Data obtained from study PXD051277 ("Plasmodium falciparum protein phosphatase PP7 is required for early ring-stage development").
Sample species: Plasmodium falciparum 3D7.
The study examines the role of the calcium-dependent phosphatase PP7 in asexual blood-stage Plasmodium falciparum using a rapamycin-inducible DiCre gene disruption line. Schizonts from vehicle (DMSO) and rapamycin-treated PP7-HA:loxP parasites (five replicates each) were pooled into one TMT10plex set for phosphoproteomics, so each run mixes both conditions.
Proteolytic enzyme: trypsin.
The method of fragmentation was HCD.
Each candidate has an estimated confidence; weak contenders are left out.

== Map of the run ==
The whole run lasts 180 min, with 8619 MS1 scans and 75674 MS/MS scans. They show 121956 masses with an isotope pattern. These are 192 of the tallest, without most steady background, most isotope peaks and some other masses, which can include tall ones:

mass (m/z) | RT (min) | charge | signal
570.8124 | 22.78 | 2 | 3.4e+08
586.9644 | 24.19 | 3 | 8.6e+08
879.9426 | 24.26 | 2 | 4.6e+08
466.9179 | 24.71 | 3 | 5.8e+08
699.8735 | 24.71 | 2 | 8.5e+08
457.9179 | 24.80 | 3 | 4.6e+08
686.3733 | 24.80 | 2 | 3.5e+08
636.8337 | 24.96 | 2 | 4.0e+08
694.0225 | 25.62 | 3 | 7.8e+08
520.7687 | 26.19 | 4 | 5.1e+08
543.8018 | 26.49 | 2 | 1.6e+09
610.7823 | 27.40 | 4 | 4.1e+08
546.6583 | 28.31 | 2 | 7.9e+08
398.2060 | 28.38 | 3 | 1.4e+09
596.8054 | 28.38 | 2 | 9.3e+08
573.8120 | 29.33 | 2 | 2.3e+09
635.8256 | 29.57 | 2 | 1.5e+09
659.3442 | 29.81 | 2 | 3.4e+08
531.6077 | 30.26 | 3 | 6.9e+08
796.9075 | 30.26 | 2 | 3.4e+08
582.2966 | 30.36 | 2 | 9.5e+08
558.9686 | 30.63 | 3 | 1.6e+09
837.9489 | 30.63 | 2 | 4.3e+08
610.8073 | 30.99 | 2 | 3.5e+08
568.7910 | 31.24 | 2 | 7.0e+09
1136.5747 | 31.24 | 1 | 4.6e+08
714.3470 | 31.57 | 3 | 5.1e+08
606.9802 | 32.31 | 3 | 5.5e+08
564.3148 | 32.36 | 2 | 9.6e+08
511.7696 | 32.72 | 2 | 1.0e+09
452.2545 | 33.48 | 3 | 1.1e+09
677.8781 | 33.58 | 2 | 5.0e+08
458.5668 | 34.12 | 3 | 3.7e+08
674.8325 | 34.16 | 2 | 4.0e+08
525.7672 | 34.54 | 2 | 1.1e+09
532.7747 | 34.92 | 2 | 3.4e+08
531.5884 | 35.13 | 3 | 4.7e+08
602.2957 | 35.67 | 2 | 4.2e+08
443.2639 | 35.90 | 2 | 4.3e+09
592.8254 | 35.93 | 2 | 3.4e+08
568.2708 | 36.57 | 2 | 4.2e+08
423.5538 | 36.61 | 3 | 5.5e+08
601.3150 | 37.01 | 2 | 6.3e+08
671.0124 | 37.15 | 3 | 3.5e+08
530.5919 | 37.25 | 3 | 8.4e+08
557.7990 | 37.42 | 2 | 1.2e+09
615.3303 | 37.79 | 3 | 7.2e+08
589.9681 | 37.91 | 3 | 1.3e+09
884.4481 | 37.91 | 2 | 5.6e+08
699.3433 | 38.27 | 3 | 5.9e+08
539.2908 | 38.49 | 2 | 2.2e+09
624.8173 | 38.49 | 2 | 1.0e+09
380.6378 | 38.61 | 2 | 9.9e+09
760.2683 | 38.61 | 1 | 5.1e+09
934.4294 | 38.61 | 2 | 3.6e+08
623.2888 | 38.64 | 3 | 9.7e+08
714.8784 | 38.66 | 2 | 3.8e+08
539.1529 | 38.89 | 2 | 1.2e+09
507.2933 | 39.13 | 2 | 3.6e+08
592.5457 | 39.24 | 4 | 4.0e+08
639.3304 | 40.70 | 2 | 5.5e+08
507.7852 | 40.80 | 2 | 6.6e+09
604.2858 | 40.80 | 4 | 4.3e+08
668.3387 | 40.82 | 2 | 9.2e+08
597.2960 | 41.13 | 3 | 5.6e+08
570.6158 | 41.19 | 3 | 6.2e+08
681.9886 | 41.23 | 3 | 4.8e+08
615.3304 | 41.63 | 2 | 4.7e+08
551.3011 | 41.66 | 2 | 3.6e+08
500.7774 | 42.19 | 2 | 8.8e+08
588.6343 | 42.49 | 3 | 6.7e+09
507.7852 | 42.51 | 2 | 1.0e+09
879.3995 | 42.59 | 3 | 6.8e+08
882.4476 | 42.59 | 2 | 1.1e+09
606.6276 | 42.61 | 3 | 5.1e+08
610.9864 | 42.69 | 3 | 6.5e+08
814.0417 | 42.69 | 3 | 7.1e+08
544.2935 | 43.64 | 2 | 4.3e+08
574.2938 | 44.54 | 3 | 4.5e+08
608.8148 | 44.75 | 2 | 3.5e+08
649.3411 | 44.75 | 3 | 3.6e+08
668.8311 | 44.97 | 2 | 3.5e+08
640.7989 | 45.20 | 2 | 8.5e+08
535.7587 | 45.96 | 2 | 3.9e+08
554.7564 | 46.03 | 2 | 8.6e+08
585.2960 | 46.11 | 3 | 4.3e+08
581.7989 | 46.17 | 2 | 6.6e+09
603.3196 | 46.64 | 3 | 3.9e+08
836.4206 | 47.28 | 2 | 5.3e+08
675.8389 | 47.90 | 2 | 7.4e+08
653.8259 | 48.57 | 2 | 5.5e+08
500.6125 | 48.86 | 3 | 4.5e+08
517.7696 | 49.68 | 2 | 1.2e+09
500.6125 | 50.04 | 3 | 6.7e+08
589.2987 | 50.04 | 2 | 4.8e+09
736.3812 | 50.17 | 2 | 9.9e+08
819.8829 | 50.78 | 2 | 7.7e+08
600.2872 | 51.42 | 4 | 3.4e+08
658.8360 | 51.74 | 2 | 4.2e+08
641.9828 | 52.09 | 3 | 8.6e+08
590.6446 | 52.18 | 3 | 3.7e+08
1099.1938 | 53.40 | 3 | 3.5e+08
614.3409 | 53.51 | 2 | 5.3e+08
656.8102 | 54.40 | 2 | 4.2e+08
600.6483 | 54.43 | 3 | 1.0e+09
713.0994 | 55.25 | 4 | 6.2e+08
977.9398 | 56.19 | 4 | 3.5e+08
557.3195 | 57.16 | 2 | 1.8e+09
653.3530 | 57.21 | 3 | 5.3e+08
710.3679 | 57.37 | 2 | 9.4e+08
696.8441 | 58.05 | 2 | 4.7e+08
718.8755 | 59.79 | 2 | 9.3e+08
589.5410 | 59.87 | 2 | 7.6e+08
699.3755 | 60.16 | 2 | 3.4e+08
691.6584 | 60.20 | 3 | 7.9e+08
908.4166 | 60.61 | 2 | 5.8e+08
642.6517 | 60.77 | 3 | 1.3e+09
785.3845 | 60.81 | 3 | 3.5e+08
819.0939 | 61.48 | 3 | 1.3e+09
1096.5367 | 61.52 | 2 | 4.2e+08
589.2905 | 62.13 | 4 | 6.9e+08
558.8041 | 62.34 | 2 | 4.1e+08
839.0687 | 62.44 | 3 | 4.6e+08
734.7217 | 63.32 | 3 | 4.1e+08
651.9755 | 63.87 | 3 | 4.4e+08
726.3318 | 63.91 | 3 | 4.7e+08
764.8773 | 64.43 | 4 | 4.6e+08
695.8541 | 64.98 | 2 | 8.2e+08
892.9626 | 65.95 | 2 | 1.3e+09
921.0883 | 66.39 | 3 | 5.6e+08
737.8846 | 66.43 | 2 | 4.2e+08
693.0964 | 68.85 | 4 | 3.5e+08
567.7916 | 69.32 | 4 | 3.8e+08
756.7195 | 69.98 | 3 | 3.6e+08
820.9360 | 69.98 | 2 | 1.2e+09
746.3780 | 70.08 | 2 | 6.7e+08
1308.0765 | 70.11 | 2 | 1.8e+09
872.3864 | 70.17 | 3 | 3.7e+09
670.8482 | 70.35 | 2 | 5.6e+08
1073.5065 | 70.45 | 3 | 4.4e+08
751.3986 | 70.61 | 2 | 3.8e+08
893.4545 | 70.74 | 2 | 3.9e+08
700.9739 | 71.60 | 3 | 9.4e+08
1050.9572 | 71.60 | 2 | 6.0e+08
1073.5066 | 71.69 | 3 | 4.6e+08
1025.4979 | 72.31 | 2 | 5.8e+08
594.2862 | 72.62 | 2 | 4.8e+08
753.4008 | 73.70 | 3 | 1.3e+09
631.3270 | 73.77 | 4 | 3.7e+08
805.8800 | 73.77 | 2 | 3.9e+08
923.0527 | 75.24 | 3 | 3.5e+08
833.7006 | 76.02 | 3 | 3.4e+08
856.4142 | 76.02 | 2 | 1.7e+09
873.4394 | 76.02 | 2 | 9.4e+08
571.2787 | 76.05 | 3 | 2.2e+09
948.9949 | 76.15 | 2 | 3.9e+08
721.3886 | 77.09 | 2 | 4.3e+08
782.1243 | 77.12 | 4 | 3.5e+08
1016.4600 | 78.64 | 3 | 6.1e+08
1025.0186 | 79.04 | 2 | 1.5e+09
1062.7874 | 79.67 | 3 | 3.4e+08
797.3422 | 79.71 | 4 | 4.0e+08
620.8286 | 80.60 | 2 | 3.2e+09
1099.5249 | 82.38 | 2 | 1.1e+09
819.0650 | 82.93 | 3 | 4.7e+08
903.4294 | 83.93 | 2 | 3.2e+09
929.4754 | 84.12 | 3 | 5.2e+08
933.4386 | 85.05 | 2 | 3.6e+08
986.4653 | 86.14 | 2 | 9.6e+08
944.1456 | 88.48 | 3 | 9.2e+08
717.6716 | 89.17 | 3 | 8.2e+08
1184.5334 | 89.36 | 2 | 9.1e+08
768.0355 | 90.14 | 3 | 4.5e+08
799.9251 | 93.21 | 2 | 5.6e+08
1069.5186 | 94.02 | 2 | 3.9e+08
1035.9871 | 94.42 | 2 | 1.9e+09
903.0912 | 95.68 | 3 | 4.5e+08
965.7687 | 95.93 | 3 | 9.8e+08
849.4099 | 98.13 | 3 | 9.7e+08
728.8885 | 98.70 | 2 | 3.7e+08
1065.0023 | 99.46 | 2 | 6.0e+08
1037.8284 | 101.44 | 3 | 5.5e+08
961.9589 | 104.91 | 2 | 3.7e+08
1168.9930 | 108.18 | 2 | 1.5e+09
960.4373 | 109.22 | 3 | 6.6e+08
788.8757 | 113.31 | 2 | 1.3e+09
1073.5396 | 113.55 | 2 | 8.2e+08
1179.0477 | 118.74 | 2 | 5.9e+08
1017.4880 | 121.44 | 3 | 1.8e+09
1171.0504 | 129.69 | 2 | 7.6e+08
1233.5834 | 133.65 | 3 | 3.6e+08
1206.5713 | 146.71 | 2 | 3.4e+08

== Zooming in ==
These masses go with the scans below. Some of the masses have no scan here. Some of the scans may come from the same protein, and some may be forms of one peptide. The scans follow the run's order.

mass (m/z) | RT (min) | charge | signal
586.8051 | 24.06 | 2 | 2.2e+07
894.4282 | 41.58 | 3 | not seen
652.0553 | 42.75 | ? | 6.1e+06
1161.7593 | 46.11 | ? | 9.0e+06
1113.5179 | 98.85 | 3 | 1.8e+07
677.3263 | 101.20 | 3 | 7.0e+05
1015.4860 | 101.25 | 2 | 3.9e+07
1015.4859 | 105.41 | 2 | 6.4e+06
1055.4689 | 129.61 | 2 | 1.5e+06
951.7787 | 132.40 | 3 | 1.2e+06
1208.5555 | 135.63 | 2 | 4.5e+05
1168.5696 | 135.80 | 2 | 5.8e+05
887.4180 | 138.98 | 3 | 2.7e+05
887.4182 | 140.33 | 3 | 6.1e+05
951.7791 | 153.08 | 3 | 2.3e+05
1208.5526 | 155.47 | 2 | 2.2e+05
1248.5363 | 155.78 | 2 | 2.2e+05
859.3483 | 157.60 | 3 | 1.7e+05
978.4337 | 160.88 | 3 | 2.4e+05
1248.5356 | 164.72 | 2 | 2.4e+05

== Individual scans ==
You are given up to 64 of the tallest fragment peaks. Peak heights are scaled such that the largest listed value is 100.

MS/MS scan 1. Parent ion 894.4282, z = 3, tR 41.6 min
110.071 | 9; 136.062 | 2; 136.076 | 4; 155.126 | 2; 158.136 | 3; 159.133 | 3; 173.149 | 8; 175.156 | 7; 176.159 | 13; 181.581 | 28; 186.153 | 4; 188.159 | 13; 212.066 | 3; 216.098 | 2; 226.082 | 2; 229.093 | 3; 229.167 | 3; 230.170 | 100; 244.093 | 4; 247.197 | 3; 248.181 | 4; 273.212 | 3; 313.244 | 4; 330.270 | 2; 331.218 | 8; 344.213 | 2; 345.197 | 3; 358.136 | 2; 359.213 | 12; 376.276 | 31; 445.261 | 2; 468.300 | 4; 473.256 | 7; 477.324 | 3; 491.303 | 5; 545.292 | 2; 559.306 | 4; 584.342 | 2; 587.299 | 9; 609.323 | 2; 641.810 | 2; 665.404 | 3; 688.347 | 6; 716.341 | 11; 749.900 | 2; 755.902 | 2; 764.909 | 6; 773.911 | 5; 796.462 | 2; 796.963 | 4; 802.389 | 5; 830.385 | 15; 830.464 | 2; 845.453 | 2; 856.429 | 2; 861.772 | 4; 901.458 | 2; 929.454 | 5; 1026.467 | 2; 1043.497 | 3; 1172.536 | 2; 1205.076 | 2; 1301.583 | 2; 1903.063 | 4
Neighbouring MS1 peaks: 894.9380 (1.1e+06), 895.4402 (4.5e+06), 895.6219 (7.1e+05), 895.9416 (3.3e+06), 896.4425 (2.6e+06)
Top candidate: [TMT6plex]-ENNENVNEENYS[Phospho]SK[TMT6plex]DK[TMT6plex] via the M+1 peak (medium); [TMT6plex]-ENNENVNEENY[Phospho]SSK[TMT6plex]DK[TMT6plex] via the M+1 peak (very low); [TMT6plex]-ENNENVNEENYSS[Phospho]K[TMT6plex]DK[TMT6plex] via the M+1 peak (very low)
Same sequence; the site is what is uncertain.
From: Uncharacterized protein (PF3D7_1312800, Q8IEJ4)
What each peak is (first sequence):
y1 376.276
y2 491.303
y4^2+ 468.300
b1 359.213
b2 473.256
b3 587.299
b4 716.341
b5 830.385
b6 929.454
b7 1043.497
b8 1172.536
b9 1301.583
y6-98^2+ 584.342
b7-17 1026.467
a1 331.218
a2 445.261
a3 559.306
a4 688.347
a5 802.389
a6 901.458
NNE internal 358.136
imm. Y 136.076
intact tag 230.170

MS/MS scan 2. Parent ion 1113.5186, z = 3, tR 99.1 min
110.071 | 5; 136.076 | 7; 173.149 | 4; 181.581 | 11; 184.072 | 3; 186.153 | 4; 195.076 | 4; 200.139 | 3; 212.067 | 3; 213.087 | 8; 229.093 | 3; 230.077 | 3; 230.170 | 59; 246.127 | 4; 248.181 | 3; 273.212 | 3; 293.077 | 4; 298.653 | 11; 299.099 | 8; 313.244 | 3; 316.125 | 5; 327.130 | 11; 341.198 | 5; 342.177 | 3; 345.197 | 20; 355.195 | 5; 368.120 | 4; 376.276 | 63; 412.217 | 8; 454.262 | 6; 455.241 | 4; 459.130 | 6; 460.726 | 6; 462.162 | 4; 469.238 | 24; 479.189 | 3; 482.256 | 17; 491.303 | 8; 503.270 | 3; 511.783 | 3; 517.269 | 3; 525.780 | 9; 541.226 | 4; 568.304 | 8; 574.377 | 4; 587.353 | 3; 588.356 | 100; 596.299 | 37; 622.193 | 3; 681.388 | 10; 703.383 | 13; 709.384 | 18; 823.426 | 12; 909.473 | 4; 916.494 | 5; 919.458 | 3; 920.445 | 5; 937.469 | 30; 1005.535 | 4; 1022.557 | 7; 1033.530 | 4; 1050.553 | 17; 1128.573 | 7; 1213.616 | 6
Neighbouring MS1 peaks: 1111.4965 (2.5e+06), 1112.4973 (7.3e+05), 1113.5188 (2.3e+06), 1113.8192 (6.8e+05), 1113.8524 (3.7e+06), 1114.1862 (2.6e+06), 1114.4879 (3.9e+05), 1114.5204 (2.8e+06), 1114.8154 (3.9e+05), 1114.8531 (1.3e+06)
Top candidate: [TMT6plex]-DHNINNIYDSNC[Carbamidomethyl]LLT[Phospho]NPDNVDPDK[TMT6plex] (low); [TMT6plex]-DHNINNIYDS[Phospho]NC[Carbamidomethyl]LLTNPDNVDPDK[TMT6plex] (low)
Same sequence; the site is what is uncertain.
From: Uncharacterized protein (PF3D7_1312800, Q8IEJ4)
What each peak is (first sequence):
y1 376.276
y2 491.303
y3 588.356
y4 703.383
y6 916.494
y8 1128.573
b1 345.197
b2 482.256
b3 596.299
b3^2+ 298.653
b4 709.384
b4^2+ 355.195
b5 823.426
b5^2+ 412.217
b6 937.469
b6^2+ 469.238
b7 1050.553
b7^2+ 525.780
b8 1213.616
b6-18 919.458
b6-17 920.445
b6-17^2+ 460.726
b7-17 1033.530
b7-17^2+ 517.269
a2 454.262
a3 568.304
a4 681.388
a6 909.473
a7 1022.557
PD internal 213.087
NN internal 229.093
DN internal 230.077
NPD internal 327.130
NIN internal 342.177
PDNVD internal 541.226
imm. H 110.071
imm. Y 136.076
intact tag 230.170

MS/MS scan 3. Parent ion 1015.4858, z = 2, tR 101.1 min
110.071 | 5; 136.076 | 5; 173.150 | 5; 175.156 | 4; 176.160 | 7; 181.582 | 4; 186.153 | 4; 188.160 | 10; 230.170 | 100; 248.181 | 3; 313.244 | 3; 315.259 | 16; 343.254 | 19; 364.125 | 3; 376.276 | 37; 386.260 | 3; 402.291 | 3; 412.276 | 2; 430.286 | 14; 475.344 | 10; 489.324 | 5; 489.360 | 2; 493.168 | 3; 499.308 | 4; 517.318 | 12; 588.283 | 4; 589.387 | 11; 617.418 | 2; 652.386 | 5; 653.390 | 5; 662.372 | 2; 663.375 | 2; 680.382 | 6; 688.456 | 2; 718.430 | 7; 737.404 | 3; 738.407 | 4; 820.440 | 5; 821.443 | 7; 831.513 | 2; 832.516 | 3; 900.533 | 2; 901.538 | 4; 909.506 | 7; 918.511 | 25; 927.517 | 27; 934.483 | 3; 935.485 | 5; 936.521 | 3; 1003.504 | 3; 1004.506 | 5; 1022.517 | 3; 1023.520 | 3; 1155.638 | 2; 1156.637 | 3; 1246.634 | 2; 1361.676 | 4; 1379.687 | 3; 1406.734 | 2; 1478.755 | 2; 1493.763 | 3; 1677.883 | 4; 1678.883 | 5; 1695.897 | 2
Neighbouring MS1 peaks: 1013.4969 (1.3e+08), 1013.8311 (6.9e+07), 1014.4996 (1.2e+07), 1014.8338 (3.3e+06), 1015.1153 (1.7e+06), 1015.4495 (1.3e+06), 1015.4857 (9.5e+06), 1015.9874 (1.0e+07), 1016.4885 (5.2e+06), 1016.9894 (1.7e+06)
Top candidate: [TMT6plex]-LSSYGT[Phospho]NS[Phospho]IENVK[TMT6plex] (high)
From: Uncharacterized protein (PF3D7_1312800, Q8IEJ4)
What each peak is:
y1 376.276
y2 475.344
y3 589.387
y4 718.430
y5 831.513
b1 343.254
b2 430.286
b3 517.318
b4 680.382
b5 737.404
y6-98 900.533
b2-18 412.276
b3-18 499.308
b4-18 662.372
b6-98 820.440
b7-98 934.483
a1 315.259
a2 402.291
a3 489.324
a4 652.386
imm. Y 136.076
intact tag 230.170

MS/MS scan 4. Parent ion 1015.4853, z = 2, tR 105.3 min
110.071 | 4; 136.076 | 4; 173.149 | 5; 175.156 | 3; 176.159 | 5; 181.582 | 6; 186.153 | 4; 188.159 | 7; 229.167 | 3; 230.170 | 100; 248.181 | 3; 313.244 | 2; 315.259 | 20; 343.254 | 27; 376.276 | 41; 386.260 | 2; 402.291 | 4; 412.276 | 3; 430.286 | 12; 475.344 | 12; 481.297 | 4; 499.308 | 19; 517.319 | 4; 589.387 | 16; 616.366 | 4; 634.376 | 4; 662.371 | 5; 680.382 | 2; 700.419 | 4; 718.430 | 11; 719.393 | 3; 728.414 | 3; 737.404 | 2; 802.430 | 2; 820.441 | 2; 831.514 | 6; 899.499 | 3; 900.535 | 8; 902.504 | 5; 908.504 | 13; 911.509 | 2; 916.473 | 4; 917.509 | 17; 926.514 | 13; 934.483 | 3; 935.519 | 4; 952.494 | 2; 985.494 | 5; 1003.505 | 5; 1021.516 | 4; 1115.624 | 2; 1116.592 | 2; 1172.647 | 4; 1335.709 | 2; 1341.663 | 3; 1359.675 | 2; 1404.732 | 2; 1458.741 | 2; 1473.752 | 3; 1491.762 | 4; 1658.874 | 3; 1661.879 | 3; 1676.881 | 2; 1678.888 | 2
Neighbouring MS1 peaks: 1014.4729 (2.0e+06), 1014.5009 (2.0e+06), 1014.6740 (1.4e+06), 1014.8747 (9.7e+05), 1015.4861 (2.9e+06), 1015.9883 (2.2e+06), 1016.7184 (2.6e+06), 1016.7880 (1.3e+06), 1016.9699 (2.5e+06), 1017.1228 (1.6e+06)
The same precursor as scan 3, but 4 min later. A modification may sit on another residue here, which would move the fragments between the two sites. Recurring here: scan 3's b1, b2, y1, y2, y3, y4 and y5.
Top candidate: [TMT6plex]-LSS[Phospho]YGTNS[Phospho]IENVK[TMT6plex] (medium); [TMT6plex]-LSSYGT[Phospho]NS[Phospho]IENVK[TMT6plex] (very low)
Same sequence; the site is what is uncertain.
From: Uncharacterized protein (PF3D7_1312800, Q8IEJ4)
What each peak is (first sequence):
y1 376.276
y2 475.344
y3 589.387
y4 718.430
y5 831.514
b1 343.254
b2 430.286
y4-18 700.419
y6-98 900.535
y8-98 1115.624
y9-98 1172.647
y10-98 1335.709
b2-18 412.276
b3-98 499.308
b4-98 662.371
b5-98 719.393
b6-98 820.441
b7-98 934.483
a1 315.259
a2 402.291
imm. Y 136.076
intact tag 230.170

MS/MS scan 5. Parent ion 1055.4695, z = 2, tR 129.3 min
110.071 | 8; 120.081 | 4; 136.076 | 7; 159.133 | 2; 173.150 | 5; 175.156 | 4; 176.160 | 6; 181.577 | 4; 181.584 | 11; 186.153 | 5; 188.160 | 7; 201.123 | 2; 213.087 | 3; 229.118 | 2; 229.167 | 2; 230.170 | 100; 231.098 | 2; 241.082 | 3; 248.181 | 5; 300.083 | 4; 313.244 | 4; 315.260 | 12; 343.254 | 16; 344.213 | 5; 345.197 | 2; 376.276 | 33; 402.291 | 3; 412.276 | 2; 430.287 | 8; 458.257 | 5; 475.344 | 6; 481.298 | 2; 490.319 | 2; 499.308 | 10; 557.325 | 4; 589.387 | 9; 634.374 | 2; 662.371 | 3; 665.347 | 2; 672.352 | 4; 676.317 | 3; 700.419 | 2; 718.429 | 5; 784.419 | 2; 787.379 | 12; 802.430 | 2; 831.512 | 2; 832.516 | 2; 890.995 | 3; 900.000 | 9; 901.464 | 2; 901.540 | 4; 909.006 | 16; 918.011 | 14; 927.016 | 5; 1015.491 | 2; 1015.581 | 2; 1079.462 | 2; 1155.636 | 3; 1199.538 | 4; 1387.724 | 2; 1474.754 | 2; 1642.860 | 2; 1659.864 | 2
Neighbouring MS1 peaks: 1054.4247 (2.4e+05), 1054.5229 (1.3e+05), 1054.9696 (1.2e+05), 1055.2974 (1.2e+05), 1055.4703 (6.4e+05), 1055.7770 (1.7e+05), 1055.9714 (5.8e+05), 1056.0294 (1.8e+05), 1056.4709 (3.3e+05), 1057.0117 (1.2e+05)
Compared with scan 3, the neutral mass is about 79.97 Da heavier. Recurring here: that scan's b1, b2, y1, y2, y3, y4 and y5.
Top candidate: [TMT6plex]-LSS[Phospho]YGT[Phospho]NS[Phospho]IENVK[TMT6plex] (fairly high)
From: Uncharacterized protein (PF3D7_1312800, Q8IEJ4)
What each peak is:
y1 376.276
y2 475.344
y3 589.387
y4 718.429
y5 831.512
b1 343.254
b2 430.287
y4-18 700.419
b2-18 412.276
b3-98 499.308
b4-98 662.371
a1 315.260
a2 402.291
imm. Y 136.076
intact tag 230.170
y5 isotope 832.516

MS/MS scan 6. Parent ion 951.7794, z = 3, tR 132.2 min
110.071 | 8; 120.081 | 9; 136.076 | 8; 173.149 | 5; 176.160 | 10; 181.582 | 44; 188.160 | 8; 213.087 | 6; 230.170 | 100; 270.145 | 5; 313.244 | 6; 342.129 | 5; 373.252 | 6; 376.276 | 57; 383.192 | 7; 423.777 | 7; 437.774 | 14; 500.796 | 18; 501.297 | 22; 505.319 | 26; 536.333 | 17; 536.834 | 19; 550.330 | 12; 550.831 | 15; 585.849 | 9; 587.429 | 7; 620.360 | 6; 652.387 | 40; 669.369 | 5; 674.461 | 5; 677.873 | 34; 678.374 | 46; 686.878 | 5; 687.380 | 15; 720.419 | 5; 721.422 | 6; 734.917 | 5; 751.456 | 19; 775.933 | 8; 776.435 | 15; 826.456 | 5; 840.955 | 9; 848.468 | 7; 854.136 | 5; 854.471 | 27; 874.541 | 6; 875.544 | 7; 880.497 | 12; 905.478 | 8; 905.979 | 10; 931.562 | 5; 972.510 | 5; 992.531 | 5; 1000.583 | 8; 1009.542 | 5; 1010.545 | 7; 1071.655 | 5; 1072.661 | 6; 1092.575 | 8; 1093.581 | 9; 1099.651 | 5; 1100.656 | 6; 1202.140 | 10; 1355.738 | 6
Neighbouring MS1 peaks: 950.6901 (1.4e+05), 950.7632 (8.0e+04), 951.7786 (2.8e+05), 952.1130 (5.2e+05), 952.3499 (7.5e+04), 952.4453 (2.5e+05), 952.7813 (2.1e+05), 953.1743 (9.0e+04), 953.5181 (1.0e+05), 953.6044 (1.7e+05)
Top candidate: [TMT6plex]-K[TMT6plex]SAEGS[Phospho]VAS[Phospho]DIT[Phospho]EEVFEK[TMT6plex] (high)
From: Uncharacterized protein (PF3D7_1312800, Q8IEJ4)
What each peak is:
y1 376.276
y2 505.319
y3 652.387
y4 751.456
y5 880.497
y6 1009.542
b1 587.429
b2 674.461
b3^2+ 373.252
b4 874.541
b4^2+ 437.774
b5 931.562
y7-98 1092.575
b6-98 1000.583
b6-98^2+ 500.796
b7-98 1099.651
b7-98^2+ 550.330
b8-98^2+ 585.849
imm. F 120.081
intact tag 230.170
b6-98^2+ isotope 501.297
b7-98^2+ isotope 550.831
y7-98 isotope 1093.581
b7-98 isotope 1100.656

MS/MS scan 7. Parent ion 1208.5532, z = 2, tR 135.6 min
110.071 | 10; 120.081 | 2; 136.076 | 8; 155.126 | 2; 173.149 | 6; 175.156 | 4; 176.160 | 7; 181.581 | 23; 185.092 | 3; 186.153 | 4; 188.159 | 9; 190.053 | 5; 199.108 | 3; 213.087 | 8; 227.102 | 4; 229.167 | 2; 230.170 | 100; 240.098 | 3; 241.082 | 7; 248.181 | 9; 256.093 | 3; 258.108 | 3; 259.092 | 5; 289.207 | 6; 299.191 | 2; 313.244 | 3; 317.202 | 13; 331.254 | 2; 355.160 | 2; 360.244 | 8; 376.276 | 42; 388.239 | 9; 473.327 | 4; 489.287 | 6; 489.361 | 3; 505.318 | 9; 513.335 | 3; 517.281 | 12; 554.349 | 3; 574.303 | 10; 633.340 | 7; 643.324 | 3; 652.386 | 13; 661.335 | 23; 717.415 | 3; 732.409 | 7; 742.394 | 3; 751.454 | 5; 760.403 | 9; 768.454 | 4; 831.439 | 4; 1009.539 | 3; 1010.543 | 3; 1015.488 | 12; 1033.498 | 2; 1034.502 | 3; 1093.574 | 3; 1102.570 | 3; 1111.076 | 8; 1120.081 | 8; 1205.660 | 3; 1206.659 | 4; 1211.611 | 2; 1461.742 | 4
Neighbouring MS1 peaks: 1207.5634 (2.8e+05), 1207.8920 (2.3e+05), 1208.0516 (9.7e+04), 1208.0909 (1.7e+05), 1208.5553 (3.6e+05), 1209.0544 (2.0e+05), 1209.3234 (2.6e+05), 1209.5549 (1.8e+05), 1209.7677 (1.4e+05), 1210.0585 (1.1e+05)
Relative to scan 6, this peptide measures about 437.22 Da lighter. Shared peaks include scan 6's y1, y2, y3, y4 and y6.
Top candidate: [TMT6plex]-SAEGSVAS[Phospho]DIT[Phospho]EEVFEK[TMT6plex] (high)
From: Uncharacterized protein (PF3D7_1312800, Q8IEJ4)
What each peak is:
y1 376.276
y2 505.318
y3 652.386
y4 751.454
y6 1009.539
b1 317.202
b2 388.239
b3 517.281
b4 574.303
b5 661.335
b6 760.403
b7 831.439
y8-98 1205.660
b5-18 643.324
b6-18 742.394
b9-98 1015.488
a1 289.207
a2 360.244
a3 489.287
a5 633.340
a6 732.409
AEG-18 internal 240.098
AEG internal 258.108
imm. F 120.081
intact tag 230.170
y6 isotope 1010.543

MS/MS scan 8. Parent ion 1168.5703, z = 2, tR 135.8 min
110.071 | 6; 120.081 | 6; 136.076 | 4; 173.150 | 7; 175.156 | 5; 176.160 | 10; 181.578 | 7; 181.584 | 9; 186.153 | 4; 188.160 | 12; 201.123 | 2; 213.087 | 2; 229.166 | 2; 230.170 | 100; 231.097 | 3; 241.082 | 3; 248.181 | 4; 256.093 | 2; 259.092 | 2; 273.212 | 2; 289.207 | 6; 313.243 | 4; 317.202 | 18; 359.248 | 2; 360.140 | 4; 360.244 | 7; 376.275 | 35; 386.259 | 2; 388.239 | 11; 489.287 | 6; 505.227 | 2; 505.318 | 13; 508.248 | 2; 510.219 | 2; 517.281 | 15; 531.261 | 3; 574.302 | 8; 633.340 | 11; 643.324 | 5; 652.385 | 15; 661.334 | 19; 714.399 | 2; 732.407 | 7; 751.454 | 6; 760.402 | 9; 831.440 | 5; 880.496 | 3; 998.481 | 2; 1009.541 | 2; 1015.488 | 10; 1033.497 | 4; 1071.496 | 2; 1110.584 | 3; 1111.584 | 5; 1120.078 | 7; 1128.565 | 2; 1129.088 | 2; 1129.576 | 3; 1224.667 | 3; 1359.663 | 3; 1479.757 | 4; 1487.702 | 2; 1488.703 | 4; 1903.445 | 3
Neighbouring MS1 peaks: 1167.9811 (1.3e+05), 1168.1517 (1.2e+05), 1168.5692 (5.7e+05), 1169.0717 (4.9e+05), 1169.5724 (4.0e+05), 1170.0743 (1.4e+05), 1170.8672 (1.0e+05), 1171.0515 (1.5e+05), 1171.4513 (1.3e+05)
Against scan 7, the neutral mass is about 79.97 Da lighter. Shared peaks include scan 7's b5, b6, b7, y1, y2, y3, y4 and y6.
Top candidate: [TMT6plex]-SAEGSVAS[Phospho]DITEEVFEK[TMT6plex] (fairly high); [TMT6plex]-SAEGSVASDIT[Phospho]EEVFEK[TMT6plex] (very low)
Same sequence; the site is what is uncertain.
From: Uncharacterized protein (PF3D7_1312800, Q8IEJ4)
What each peak is (first sequence):
y1 376.275
y2 505.318
y3 652.385
y4 751.454
y5 880.496
y6 1009.541
y7 1110.584
b1 317.202
b2 388.239
b3 517.281
b4 574.302
b5 661.334
b6 760.402
b7 831.440
y1-17 359.248
b5-18 643.324
b9-98 1015.488
b10-98 1128.565
b13-98 1487.702
a1 289.207
a2 360.244
a3 489.287
a5 633.340
a6 732.407
TE-18 internal 213.087
TE internal 231.097
EE-18 internal 241.082
EE internal 259.092
TEE internal 360.140
EEVF internal 505.227
imm. F 120.081
intact tag 230.170
b10-98 isotope 1129.576

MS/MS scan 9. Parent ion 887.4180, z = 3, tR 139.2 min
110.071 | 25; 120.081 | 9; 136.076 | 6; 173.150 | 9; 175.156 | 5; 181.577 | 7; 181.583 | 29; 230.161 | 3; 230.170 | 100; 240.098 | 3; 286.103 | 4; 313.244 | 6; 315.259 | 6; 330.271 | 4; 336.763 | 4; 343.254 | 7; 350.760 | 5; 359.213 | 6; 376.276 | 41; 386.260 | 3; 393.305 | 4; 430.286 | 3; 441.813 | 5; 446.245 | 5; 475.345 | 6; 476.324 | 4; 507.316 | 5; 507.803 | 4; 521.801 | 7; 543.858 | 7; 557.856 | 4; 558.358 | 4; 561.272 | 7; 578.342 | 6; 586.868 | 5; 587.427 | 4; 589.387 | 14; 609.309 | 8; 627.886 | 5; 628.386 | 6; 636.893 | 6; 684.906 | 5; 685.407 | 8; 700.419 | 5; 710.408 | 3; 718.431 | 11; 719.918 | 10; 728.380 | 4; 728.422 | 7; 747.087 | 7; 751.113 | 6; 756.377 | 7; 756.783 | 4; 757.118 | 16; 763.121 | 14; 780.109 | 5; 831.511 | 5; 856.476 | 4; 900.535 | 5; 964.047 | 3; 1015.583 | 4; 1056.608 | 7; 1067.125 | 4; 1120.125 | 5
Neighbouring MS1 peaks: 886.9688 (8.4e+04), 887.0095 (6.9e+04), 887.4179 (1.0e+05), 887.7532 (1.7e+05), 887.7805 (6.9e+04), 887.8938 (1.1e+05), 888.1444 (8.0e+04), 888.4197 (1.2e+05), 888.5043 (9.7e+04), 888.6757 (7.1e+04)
Top candidate: [TMT6plex]-IK[TMT6plex]LS[Phospho]S[Phospho]Y[Phospho]GTNS[Phospho]IENVK[TMT6plex] (low); [TMT6plex]-IK[TMT6plex]LS[Phospho]S[Phospho]YGT[Phospho]NS[Phospho]IENVK[TMT6plex] (very low); [TMT6plex]-IK[TMT6plex]LS[Phospho]SY[Phospho]GT[Phospho]NS[Phospho]IENVK[TMT6plex] (very low); [TMT6plex]-IK[TMT6plex]LS[Phospho]S[Phospho]Y[Phospho]GT[Phospho]NSIENVK[TMT6plex] (very low)
Same sequence; the site is what is uncertain.
From: Uncharacterized protein (PF3D7_1312800, Q8IEJ4)
What each peak is (first sequence):
y1 376.276
y2 475.345
y3 589.387
y4 718.431
y5 831.511
b1 343.254
b2^2+ 350.760
y4-18 700.419
y6-98 900.535
b4-98^2+ 441.813
a1 315.259
imm. Y 136.076
intact tag 230.170

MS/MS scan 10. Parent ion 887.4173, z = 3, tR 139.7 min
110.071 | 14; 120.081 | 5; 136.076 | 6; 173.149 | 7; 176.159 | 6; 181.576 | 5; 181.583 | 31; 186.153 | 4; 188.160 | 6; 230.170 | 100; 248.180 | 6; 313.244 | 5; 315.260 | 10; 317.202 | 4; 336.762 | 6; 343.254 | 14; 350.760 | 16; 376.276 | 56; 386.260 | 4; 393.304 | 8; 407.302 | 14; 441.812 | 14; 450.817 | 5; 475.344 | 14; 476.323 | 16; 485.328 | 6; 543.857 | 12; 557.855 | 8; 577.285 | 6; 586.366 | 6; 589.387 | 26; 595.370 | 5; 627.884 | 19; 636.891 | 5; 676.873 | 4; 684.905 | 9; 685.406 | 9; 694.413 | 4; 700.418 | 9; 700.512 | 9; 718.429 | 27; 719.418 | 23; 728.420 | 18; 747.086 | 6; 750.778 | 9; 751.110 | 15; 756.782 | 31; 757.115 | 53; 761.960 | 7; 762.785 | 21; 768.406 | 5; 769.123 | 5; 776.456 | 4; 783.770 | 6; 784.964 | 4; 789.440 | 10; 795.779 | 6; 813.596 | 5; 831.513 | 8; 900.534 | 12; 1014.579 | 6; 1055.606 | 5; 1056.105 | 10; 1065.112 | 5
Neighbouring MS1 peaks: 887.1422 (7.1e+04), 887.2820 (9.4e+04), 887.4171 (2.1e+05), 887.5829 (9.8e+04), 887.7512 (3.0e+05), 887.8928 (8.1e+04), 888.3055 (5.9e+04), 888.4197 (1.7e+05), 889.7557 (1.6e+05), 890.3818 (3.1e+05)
Relative to scan 5, this peptide measures about 550.31 Da heavier. The peaks in common include that scan's b1, y1, y2, y3, y4 and y5.
Top candidate: [TMT6plex]-IK[TMT6plex]LS[Phospho]SY[Phospho]GT[Phospho]NS[Phospho]IENVK[TMT6plex] (low); [TMT6plex]-IK[TMT6plex]LSS[Phospho]Y[Phospho]GT[Phospho]NS[Phospho]IENVK[TMT6plex] (very low); [TMT6plex]-IK[TMT6plex]LS[Phospho]S[Phospho]Y[Phospho]GTNS[Phospho]IENVK[TMT6plex] (very low); [TMT6plex]-IK[TMT6plex]LS[Phospho]S[Phospho]YGT[Phospho]NS[Phospho]IENVK[TMT6plex] (very low)
Same sequence; the site is what is uncertain.
From: Uncharacterized protein (PF3D7_1312800, Q8IEJ4)
What each peak is (first sequence):
y1 376.276
y2 475.344
y3 589.387
y4 718.429
y5 831.513
b1 343.254
b2 700.512
b2^2+ 350.760
b3 813.596
b3^2+ 407.302
y4-18 700.418
y6-98 900.534
y7-98 1014.579
b4-98^2+ 441.812
b5-98^2+ 485.328
a1 315.260
imm. Y 136.076
intact tag 230.170

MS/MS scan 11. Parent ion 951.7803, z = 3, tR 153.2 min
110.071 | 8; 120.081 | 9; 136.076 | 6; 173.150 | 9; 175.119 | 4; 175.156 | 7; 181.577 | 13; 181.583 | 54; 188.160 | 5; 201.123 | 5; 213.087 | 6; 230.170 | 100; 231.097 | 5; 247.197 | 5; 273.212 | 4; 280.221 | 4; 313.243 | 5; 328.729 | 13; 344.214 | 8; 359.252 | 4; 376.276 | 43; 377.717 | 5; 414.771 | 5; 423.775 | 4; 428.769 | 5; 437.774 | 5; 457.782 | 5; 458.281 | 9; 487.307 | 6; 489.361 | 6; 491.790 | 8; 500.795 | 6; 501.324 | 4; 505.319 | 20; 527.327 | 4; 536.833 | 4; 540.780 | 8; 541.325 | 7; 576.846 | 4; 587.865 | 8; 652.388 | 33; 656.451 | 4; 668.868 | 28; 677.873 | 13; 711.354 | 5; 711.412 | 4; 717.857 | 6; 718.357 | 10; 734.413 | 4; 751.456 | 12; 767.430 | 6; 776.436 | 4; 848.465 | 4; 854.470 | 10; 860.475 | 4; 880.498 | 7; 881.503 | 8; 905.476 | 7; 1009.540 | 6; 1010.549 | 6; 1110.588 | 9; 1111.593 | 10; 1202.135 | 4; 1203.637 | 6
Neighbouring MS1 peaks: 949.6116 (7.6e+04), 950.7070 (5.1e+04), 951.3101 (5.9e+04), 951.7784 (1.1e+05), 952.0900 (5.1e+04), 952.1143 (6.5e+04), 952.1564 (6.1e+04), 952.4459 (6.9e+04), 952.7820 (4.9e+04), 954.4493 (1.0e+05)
Same precursor as scan 6, but 21 min later. A modification may sit on another residue here, which would move the fragments between the two sites. Shared peaks include that scan's y1, y2, y3, y4, y5 and y6.
Top candidate: [TMT6plex]-K[TMT6plex]S[Phospho]AEGS[Phospho]VAS[Phospho]DITEEVFEK[TMT6plex] (fairly high)
From: Uncharacterized protein (PF3D7_1312800, Q8IEJ4)
What each peak is:
y1 376.276
y2 505.319
y3 652.388
y4 751.456
y5 880.498
y6 1009.540
y7 1110.588
b2^2+ 377.717
y1-17 359.252
y2-18 487.307
b2-98 656.451
b2-98^2+ 328.729
b4-98^2+ 428.769
b6-98^2+ 540.780
imm. F 120.081
intact tag 230.170
y6 isotope 1010.549
y7 isotope 1111.593

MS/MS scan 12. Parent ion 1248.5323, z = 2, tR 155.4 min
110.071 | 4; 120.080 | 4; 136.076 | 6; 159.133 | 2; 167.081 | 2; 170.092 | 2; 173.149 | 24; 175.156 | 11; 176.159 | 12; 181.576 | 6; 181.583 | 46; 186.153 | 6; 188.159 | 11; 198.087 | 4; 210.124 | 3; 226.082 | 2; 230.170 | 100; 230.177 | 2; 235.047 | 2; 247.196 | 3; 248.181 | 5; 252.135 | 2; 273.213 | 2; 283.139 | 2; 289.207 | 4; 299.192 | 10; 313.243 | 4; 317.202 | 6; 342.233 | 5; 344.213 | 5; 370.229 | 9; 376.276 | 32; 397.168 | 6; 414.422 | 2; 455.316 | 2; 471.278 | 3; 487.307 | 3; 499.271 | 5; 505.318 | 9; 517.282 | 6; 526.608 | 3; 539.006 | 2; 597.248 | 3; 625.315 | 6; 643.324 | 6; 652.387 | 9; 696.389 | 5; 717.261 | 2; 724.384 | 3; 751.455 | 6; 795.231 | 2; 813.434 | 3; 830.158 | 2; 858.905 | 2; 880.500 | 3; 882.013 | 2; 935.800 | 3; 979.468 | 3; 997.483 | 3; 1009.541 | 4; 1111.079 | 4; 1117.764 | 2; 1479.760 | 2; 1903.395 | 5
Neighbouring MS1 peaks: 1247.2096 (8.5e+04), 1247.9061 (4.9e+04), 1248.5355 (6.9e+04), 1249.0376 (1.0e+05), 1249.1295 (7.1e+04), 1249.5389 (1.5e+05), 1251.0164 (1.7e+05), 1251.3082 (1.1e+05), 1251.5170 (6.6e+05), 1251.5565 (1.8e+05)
Compared with scan 7, this peptide measures about 79.96 Da heavier. Recurring here: that scan's y1, y2, y3, y4 and y6. Shifted by that mass: that scan's b1 to 397.168, b3 to 597.248.
Top candidate: [TMT6plex]-S[Phospho]AEGSVAS[Phospho]DIT[Phospho]EEVFEK[TMT6plex] (fairly high)
From: Uncharacterized protein (PF3D7_1312800, Q8IEJ4)
What each peak is:
y1 376.276
y2 505.318
y3 652.387
y4 751.455
y5 880.500
y6 1009.541
b1 397.168
b3 597.248
y2-18 487.307
b2-98 370.229
b3-98 499.271
b5-98 643.324
b7-98 813.434
imm. F 120.080
intact tag 230.170

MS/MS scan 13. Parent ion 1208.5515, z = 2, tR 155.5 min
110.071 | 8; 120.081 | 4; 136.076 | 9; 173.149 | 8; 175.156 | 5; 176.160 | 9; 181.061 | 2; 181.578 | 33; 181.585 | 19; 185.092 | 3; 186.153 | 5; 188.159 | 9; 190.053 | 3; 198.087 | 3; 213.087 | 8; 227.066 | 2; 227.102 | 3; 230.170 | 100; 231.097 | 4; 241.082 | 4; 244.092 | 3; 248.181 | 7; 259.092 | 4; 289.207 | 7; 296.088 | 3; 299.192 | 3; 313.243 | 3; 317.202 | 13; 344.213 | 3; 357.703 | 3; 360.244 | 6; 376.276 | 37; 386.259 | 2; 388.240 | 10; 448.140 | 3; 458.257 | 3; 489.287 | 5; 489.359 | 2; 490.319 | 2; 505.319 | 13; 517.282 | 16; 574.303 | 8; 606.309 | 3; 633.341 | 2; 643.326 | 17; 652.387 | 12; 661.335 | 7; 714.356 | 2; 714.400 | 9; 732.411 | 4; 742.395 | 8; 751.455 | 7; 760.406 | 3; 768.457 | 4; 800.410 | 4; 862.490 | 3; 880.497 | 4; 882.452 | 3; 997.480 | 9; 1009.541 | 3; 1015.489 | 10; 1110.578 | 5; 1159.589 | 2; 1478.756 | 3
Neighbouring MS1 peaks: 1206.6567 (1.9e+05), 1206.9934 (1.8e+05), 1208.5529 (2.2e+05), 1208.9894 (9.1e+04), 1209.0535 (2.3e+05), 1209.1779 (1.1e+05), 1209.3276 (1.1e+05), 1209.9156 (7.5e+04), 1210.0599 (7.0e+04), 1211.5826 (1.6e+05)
Same precursor as scan 7, but 20 min later. Recurring here: that scan's b4, b5, b6, y1, y2, y3, y4 and y6.
Top candidate: [TMT6plex]-SAEGSVAS[Phospho]DIT[Phospho]EEVFEK[TMT6plex] (fairly high)
From: Uncharacterized protein (PF3D7_1312800, Q8IEJ4)
What each peak is:
y1 376.276
y2 505.319
y3 652.387
y4 751.455
y5 880.497
y6 1009.541
b1 317.202
b2 388.240
b3 517.282
b4 574.303
b5 661.335
b6 760.406
y5-18 862.490
b5-18 643.326
b6-18 742.395
b9-98 1015.489
a1 289.207
a2 360.244
a3 489.287
a5 633.341
a6 732.411
imm. F 120.081
intact tag 230.170

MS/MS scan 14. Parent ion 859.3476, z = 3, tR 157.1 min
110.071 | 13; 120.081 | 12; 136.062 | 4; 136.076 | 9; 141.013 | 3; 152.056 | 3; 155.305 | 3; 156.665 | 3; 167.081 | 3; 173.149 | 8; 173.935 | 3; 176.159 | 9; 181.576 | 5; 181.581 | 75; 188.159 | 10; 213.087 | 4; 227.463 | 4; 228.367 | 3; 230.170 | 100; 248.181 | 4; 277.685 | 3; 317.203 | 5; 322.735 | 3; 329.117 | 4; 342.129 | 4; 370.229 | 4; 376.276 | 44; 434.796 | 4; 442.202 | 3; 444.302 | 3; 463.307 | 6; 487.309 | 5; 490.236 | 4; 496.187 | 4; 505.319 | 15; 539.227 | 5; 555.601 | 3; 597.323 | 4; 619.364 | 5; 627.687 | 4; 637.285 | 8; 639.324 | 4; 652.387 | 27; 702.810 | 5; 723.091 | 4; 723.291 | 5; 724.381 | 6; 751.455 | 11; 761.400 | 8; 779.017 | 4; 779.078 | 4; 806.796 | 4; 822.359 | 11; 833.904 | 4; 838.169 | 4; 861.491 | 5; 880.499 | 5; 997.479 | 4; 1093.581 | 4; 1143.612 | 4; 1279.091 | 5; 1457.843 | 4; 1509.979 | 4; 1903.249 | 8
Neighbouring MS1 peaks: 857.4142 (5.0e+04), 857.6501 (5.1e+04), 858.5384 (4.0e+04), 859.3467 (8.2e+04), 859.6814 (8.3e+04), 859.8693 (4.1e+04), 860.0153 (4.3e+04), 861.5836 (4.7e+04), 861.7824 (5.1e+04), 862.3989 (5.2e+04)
Top candidate: no reliable match

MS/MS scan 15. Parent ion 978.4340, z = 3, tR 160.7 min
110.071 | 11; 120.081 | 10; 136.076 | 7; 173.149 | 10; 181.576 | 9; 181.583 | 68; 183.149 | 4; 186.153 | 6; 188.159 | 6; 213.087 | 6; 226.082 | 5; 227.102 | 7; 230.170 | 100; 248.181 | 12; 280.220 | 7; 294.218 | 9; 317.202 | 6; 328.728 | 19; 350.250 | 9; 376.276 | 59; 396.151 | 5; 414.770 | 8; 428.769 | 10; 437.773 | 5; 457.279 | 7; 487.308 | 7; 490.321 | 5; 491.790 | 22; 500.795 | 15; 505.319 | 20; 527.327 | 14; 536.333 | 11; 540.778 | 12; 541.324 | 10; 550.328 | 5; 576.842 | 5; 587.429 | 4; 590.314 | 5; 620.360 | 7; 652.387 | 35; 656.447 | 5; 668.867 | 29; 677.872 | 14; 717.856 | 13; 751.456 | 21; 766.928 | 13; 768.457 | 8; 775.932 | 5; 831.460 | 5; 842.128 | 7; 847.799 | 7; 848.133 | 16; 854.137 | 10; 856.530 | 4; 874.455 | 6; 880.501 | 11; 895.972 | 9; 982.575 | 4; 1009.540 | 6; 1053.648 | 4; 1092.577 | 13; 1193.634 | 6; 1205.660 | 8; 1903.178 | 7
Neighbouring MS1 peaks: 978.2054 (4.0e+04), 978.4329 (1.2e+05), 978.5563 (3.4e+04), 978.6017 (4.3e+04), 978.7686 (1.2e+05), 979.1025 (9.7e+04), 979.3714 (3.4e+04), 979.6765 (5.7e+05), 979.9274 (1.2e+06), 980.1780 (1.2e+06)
Compared with scan 11, the neutral mass is about 79.96 Da heavier. Shared peaks include that scan's y1, y2, y3, y4, y5 and y6.
Top candidate: [TMT6plex]-K[TMT6plex]S[Phospho]AEGS[Phospho]VAS[Phospho]DIT[Phospho]EEVFEK[TMT6plex] (high)
From: Uncharacterized protein (PF3D7_1312800, Q8IEJ4)
What each peak is:
y1 376.276
y2 505.319
y3 652.387
y4 751.456
y5 880.501
y6 1009.540
b1 587.429
b1^2+ 294.218
y2-18 487.308
y7-98 1092.577
y8-98 1205.660
b2-98 656.447
b2-98^2+ 328.728
b4-98 856.530
b4-98^2+ 428.769
b5-98^2+ 457.279
b6-98^2+ 540.778
b7-98^2+ 590.314
imm. F 120.081
intact tag 230.170

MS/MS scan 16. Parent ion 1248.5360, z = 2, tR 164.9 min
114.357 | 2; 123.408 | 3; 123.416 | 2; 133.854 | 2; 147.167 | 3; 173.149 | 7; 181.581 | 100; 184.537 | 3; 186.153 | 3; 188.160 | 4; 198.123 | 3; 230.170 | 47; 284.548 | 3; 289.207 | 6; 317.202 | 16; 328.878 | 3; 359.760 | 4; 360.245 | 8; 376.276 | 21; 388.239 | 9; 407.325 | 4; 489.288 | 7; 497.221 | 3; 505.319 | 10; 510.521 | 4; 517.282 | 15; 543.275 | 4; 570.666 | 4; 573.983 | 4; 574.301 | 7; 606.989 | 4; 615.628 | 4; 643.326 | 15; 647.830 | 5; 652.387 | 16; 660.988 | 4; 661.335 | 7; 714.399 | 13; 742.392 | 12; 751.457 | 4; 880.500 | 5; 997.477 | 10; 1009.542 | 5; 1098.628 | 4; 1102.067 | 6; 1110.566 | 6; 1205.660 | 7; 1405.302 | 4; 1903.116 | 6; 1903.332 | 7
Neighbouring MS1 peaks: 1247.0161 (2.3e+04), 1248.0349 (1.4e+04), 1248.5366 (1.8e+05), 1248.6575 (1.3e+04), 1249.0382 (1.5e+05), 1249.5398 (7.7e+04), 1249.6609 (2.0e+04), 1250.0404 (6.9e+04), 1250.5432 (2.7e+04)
The same precursor as scan 12, but 10 min later. A modification may sit on another residue here, which would move the fragments between the two sites. Recurring here: scan 12's y1, y2, y3, y4, y5 and y6.
Top candidate: [TMT6plex]-SAEGS[Phospho]VAS[Phospho]DIT[Phospho]EEVFEK[TMT6plex] (low)
From: Uncharacterized protein (PF3D7_1312800, Q8IEJ4), if the peptide is right
What each peak is:
y1 376.276
y2 505.319
y3 652.387
y4 751.457
y5 880.500
y6 1009.542
b1 317.202
b2 388.239
b3 517.282
b4 574.301
y8-98 1205.660
b5-98 643.326
b6-98 742.392
a1 289.207
a2 360.245
a3 489.288
intact tag 230.170

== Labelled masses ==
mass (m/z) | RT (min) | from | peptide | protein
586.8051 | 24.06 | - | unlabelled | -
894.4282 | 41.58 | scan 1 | [TMT6plex]-ENNENVNEENYS[Phospho]SK[TMT6plex]DK[TMT6plex] via the M+1 peak (site uncertain) | Uncharacterized protein (Q8IEJ4)
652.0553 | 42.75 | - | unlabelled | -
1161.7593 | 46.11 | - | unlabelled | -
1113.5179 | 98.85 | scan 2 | [TMT6plex]-DHNINNIYDSNC[Carbamidomethyl]LLT[Phospho]NPDNVDPDK[TMT6plex] (site uncertain) | Uncharacterized protein (Q8IEJ4)
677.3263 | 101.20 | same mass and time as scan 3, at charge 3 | [TMT6plex]-LSSYGT[Phospho]NS[Phospho]IENVK[TMT6plex] | Uncharacterized protein (Q8IEJ4)
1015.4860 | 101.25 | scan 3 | [TMT6plex]-LSSYGT[Phospho]NS[Phospho]IENVK[TMT6plex] | Uncharacterized protein (Q8IEJ4)
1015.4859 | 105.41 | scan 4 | [TMT6plex]-LSS[Phospho]YGTNS[Phospho]IENVK[TMT6plex] (site uncertain) | Uncharacterized protein (Q8IEJ4)
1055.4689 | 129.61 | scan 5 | [TMT6plex]-LSS[Phospho]YGT[Phospho]NS[Phospho]IENVK[TMT6plex] | Uncharacterized protein (Q8IEJ4)
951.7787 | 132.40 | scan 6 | [TMT6plex]-K[TMT6plex]SAEGS[Phospho]VAS[Phospho]DIT[Phospho]EEVFEK[TMT6plex] | Uncharacterized protein (Q8IEJ4)
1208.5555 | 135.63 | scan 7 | [TMT6plex]-SAEGSVAS[Phospho]DIT[Phospho]EEVFEK[TMT6plex] | Uncharacterized protein (Q8IEJ4)
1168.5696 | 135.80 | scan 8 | [TMT6plex]-SAEGSVAS[Phospho]DITEEVFEK[TMT6plex] (site uncertain) | Uncharacterized protein (Q8IEJ4)
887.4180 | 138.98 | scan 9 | [TMT6plex]-IK[TMT6plex]LS[Phospho]S[Phospho]Y[Phospho]GTNS[Phospho]IENVK[TMT6plex] (site uncertain) | Uncharacterized protein (Q8IEJ4)
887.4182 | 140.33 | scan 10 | [TMT6plex]-IK[TMT6plex]LS[Phospho]SY[Phospho]GT[Phospho]NS[Phospho]IENVK[TMT6plex] (site uncertain) | Uncharacterized protein (Q8IEJ4)
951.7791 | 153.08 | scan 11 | [TMT6plex]-K[TMT6plex]S[Phospho]AEGS[Phospho]VAS[Phospho]DITEEVFEK[TMT6plex] | Uncharacterized protein (Q8IEJ4)
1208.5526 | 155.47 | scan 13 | [TMT6plex]-SAEGSVAS[Phospho]DIT[Phospho]EEVFEK[TMT6plex] | Uncharacterized protein (Q8IEJ4)
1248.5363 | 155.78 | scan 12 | [TMT6plex]-S[Phospho]AEGSVAS[Phospho]DIT[Phospho]EEVFEK[TMT6plex] | Uncharacterized protein (Q8IEJ4)
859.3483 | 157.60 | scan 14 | unlabelled | -
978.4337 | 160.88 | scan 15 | [TMT6plex]-K[TMT6plex]S[Phospho]AEGS[Phospho]VAS[Phospho]DIT[Phospho]EEVFEK[TMT6plex] | Uncharacterized protein (Q8IEJ4)
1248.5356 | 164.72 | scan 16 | [TMT6plex]-SAEGS[Phospho]VAS[Phospho]DIT[Phospho]EEVFEK[TMT6plex] (uncertain) | Uncharacterized protein (Q8IEJ4), if the peptide is right

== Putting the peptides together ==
- Scans 1, 2, 3, 4, 5, 6, 7, 8, 9, 10, 11, 12, 13 and 15: 6 peptides of Uncharacterized protein (PF3D7_1312800, Q8IEJ4). These scans cover residues 12-29, 112-135, 146-161 and 194-208 of its 2361 residues. Scan 16 may belong here too.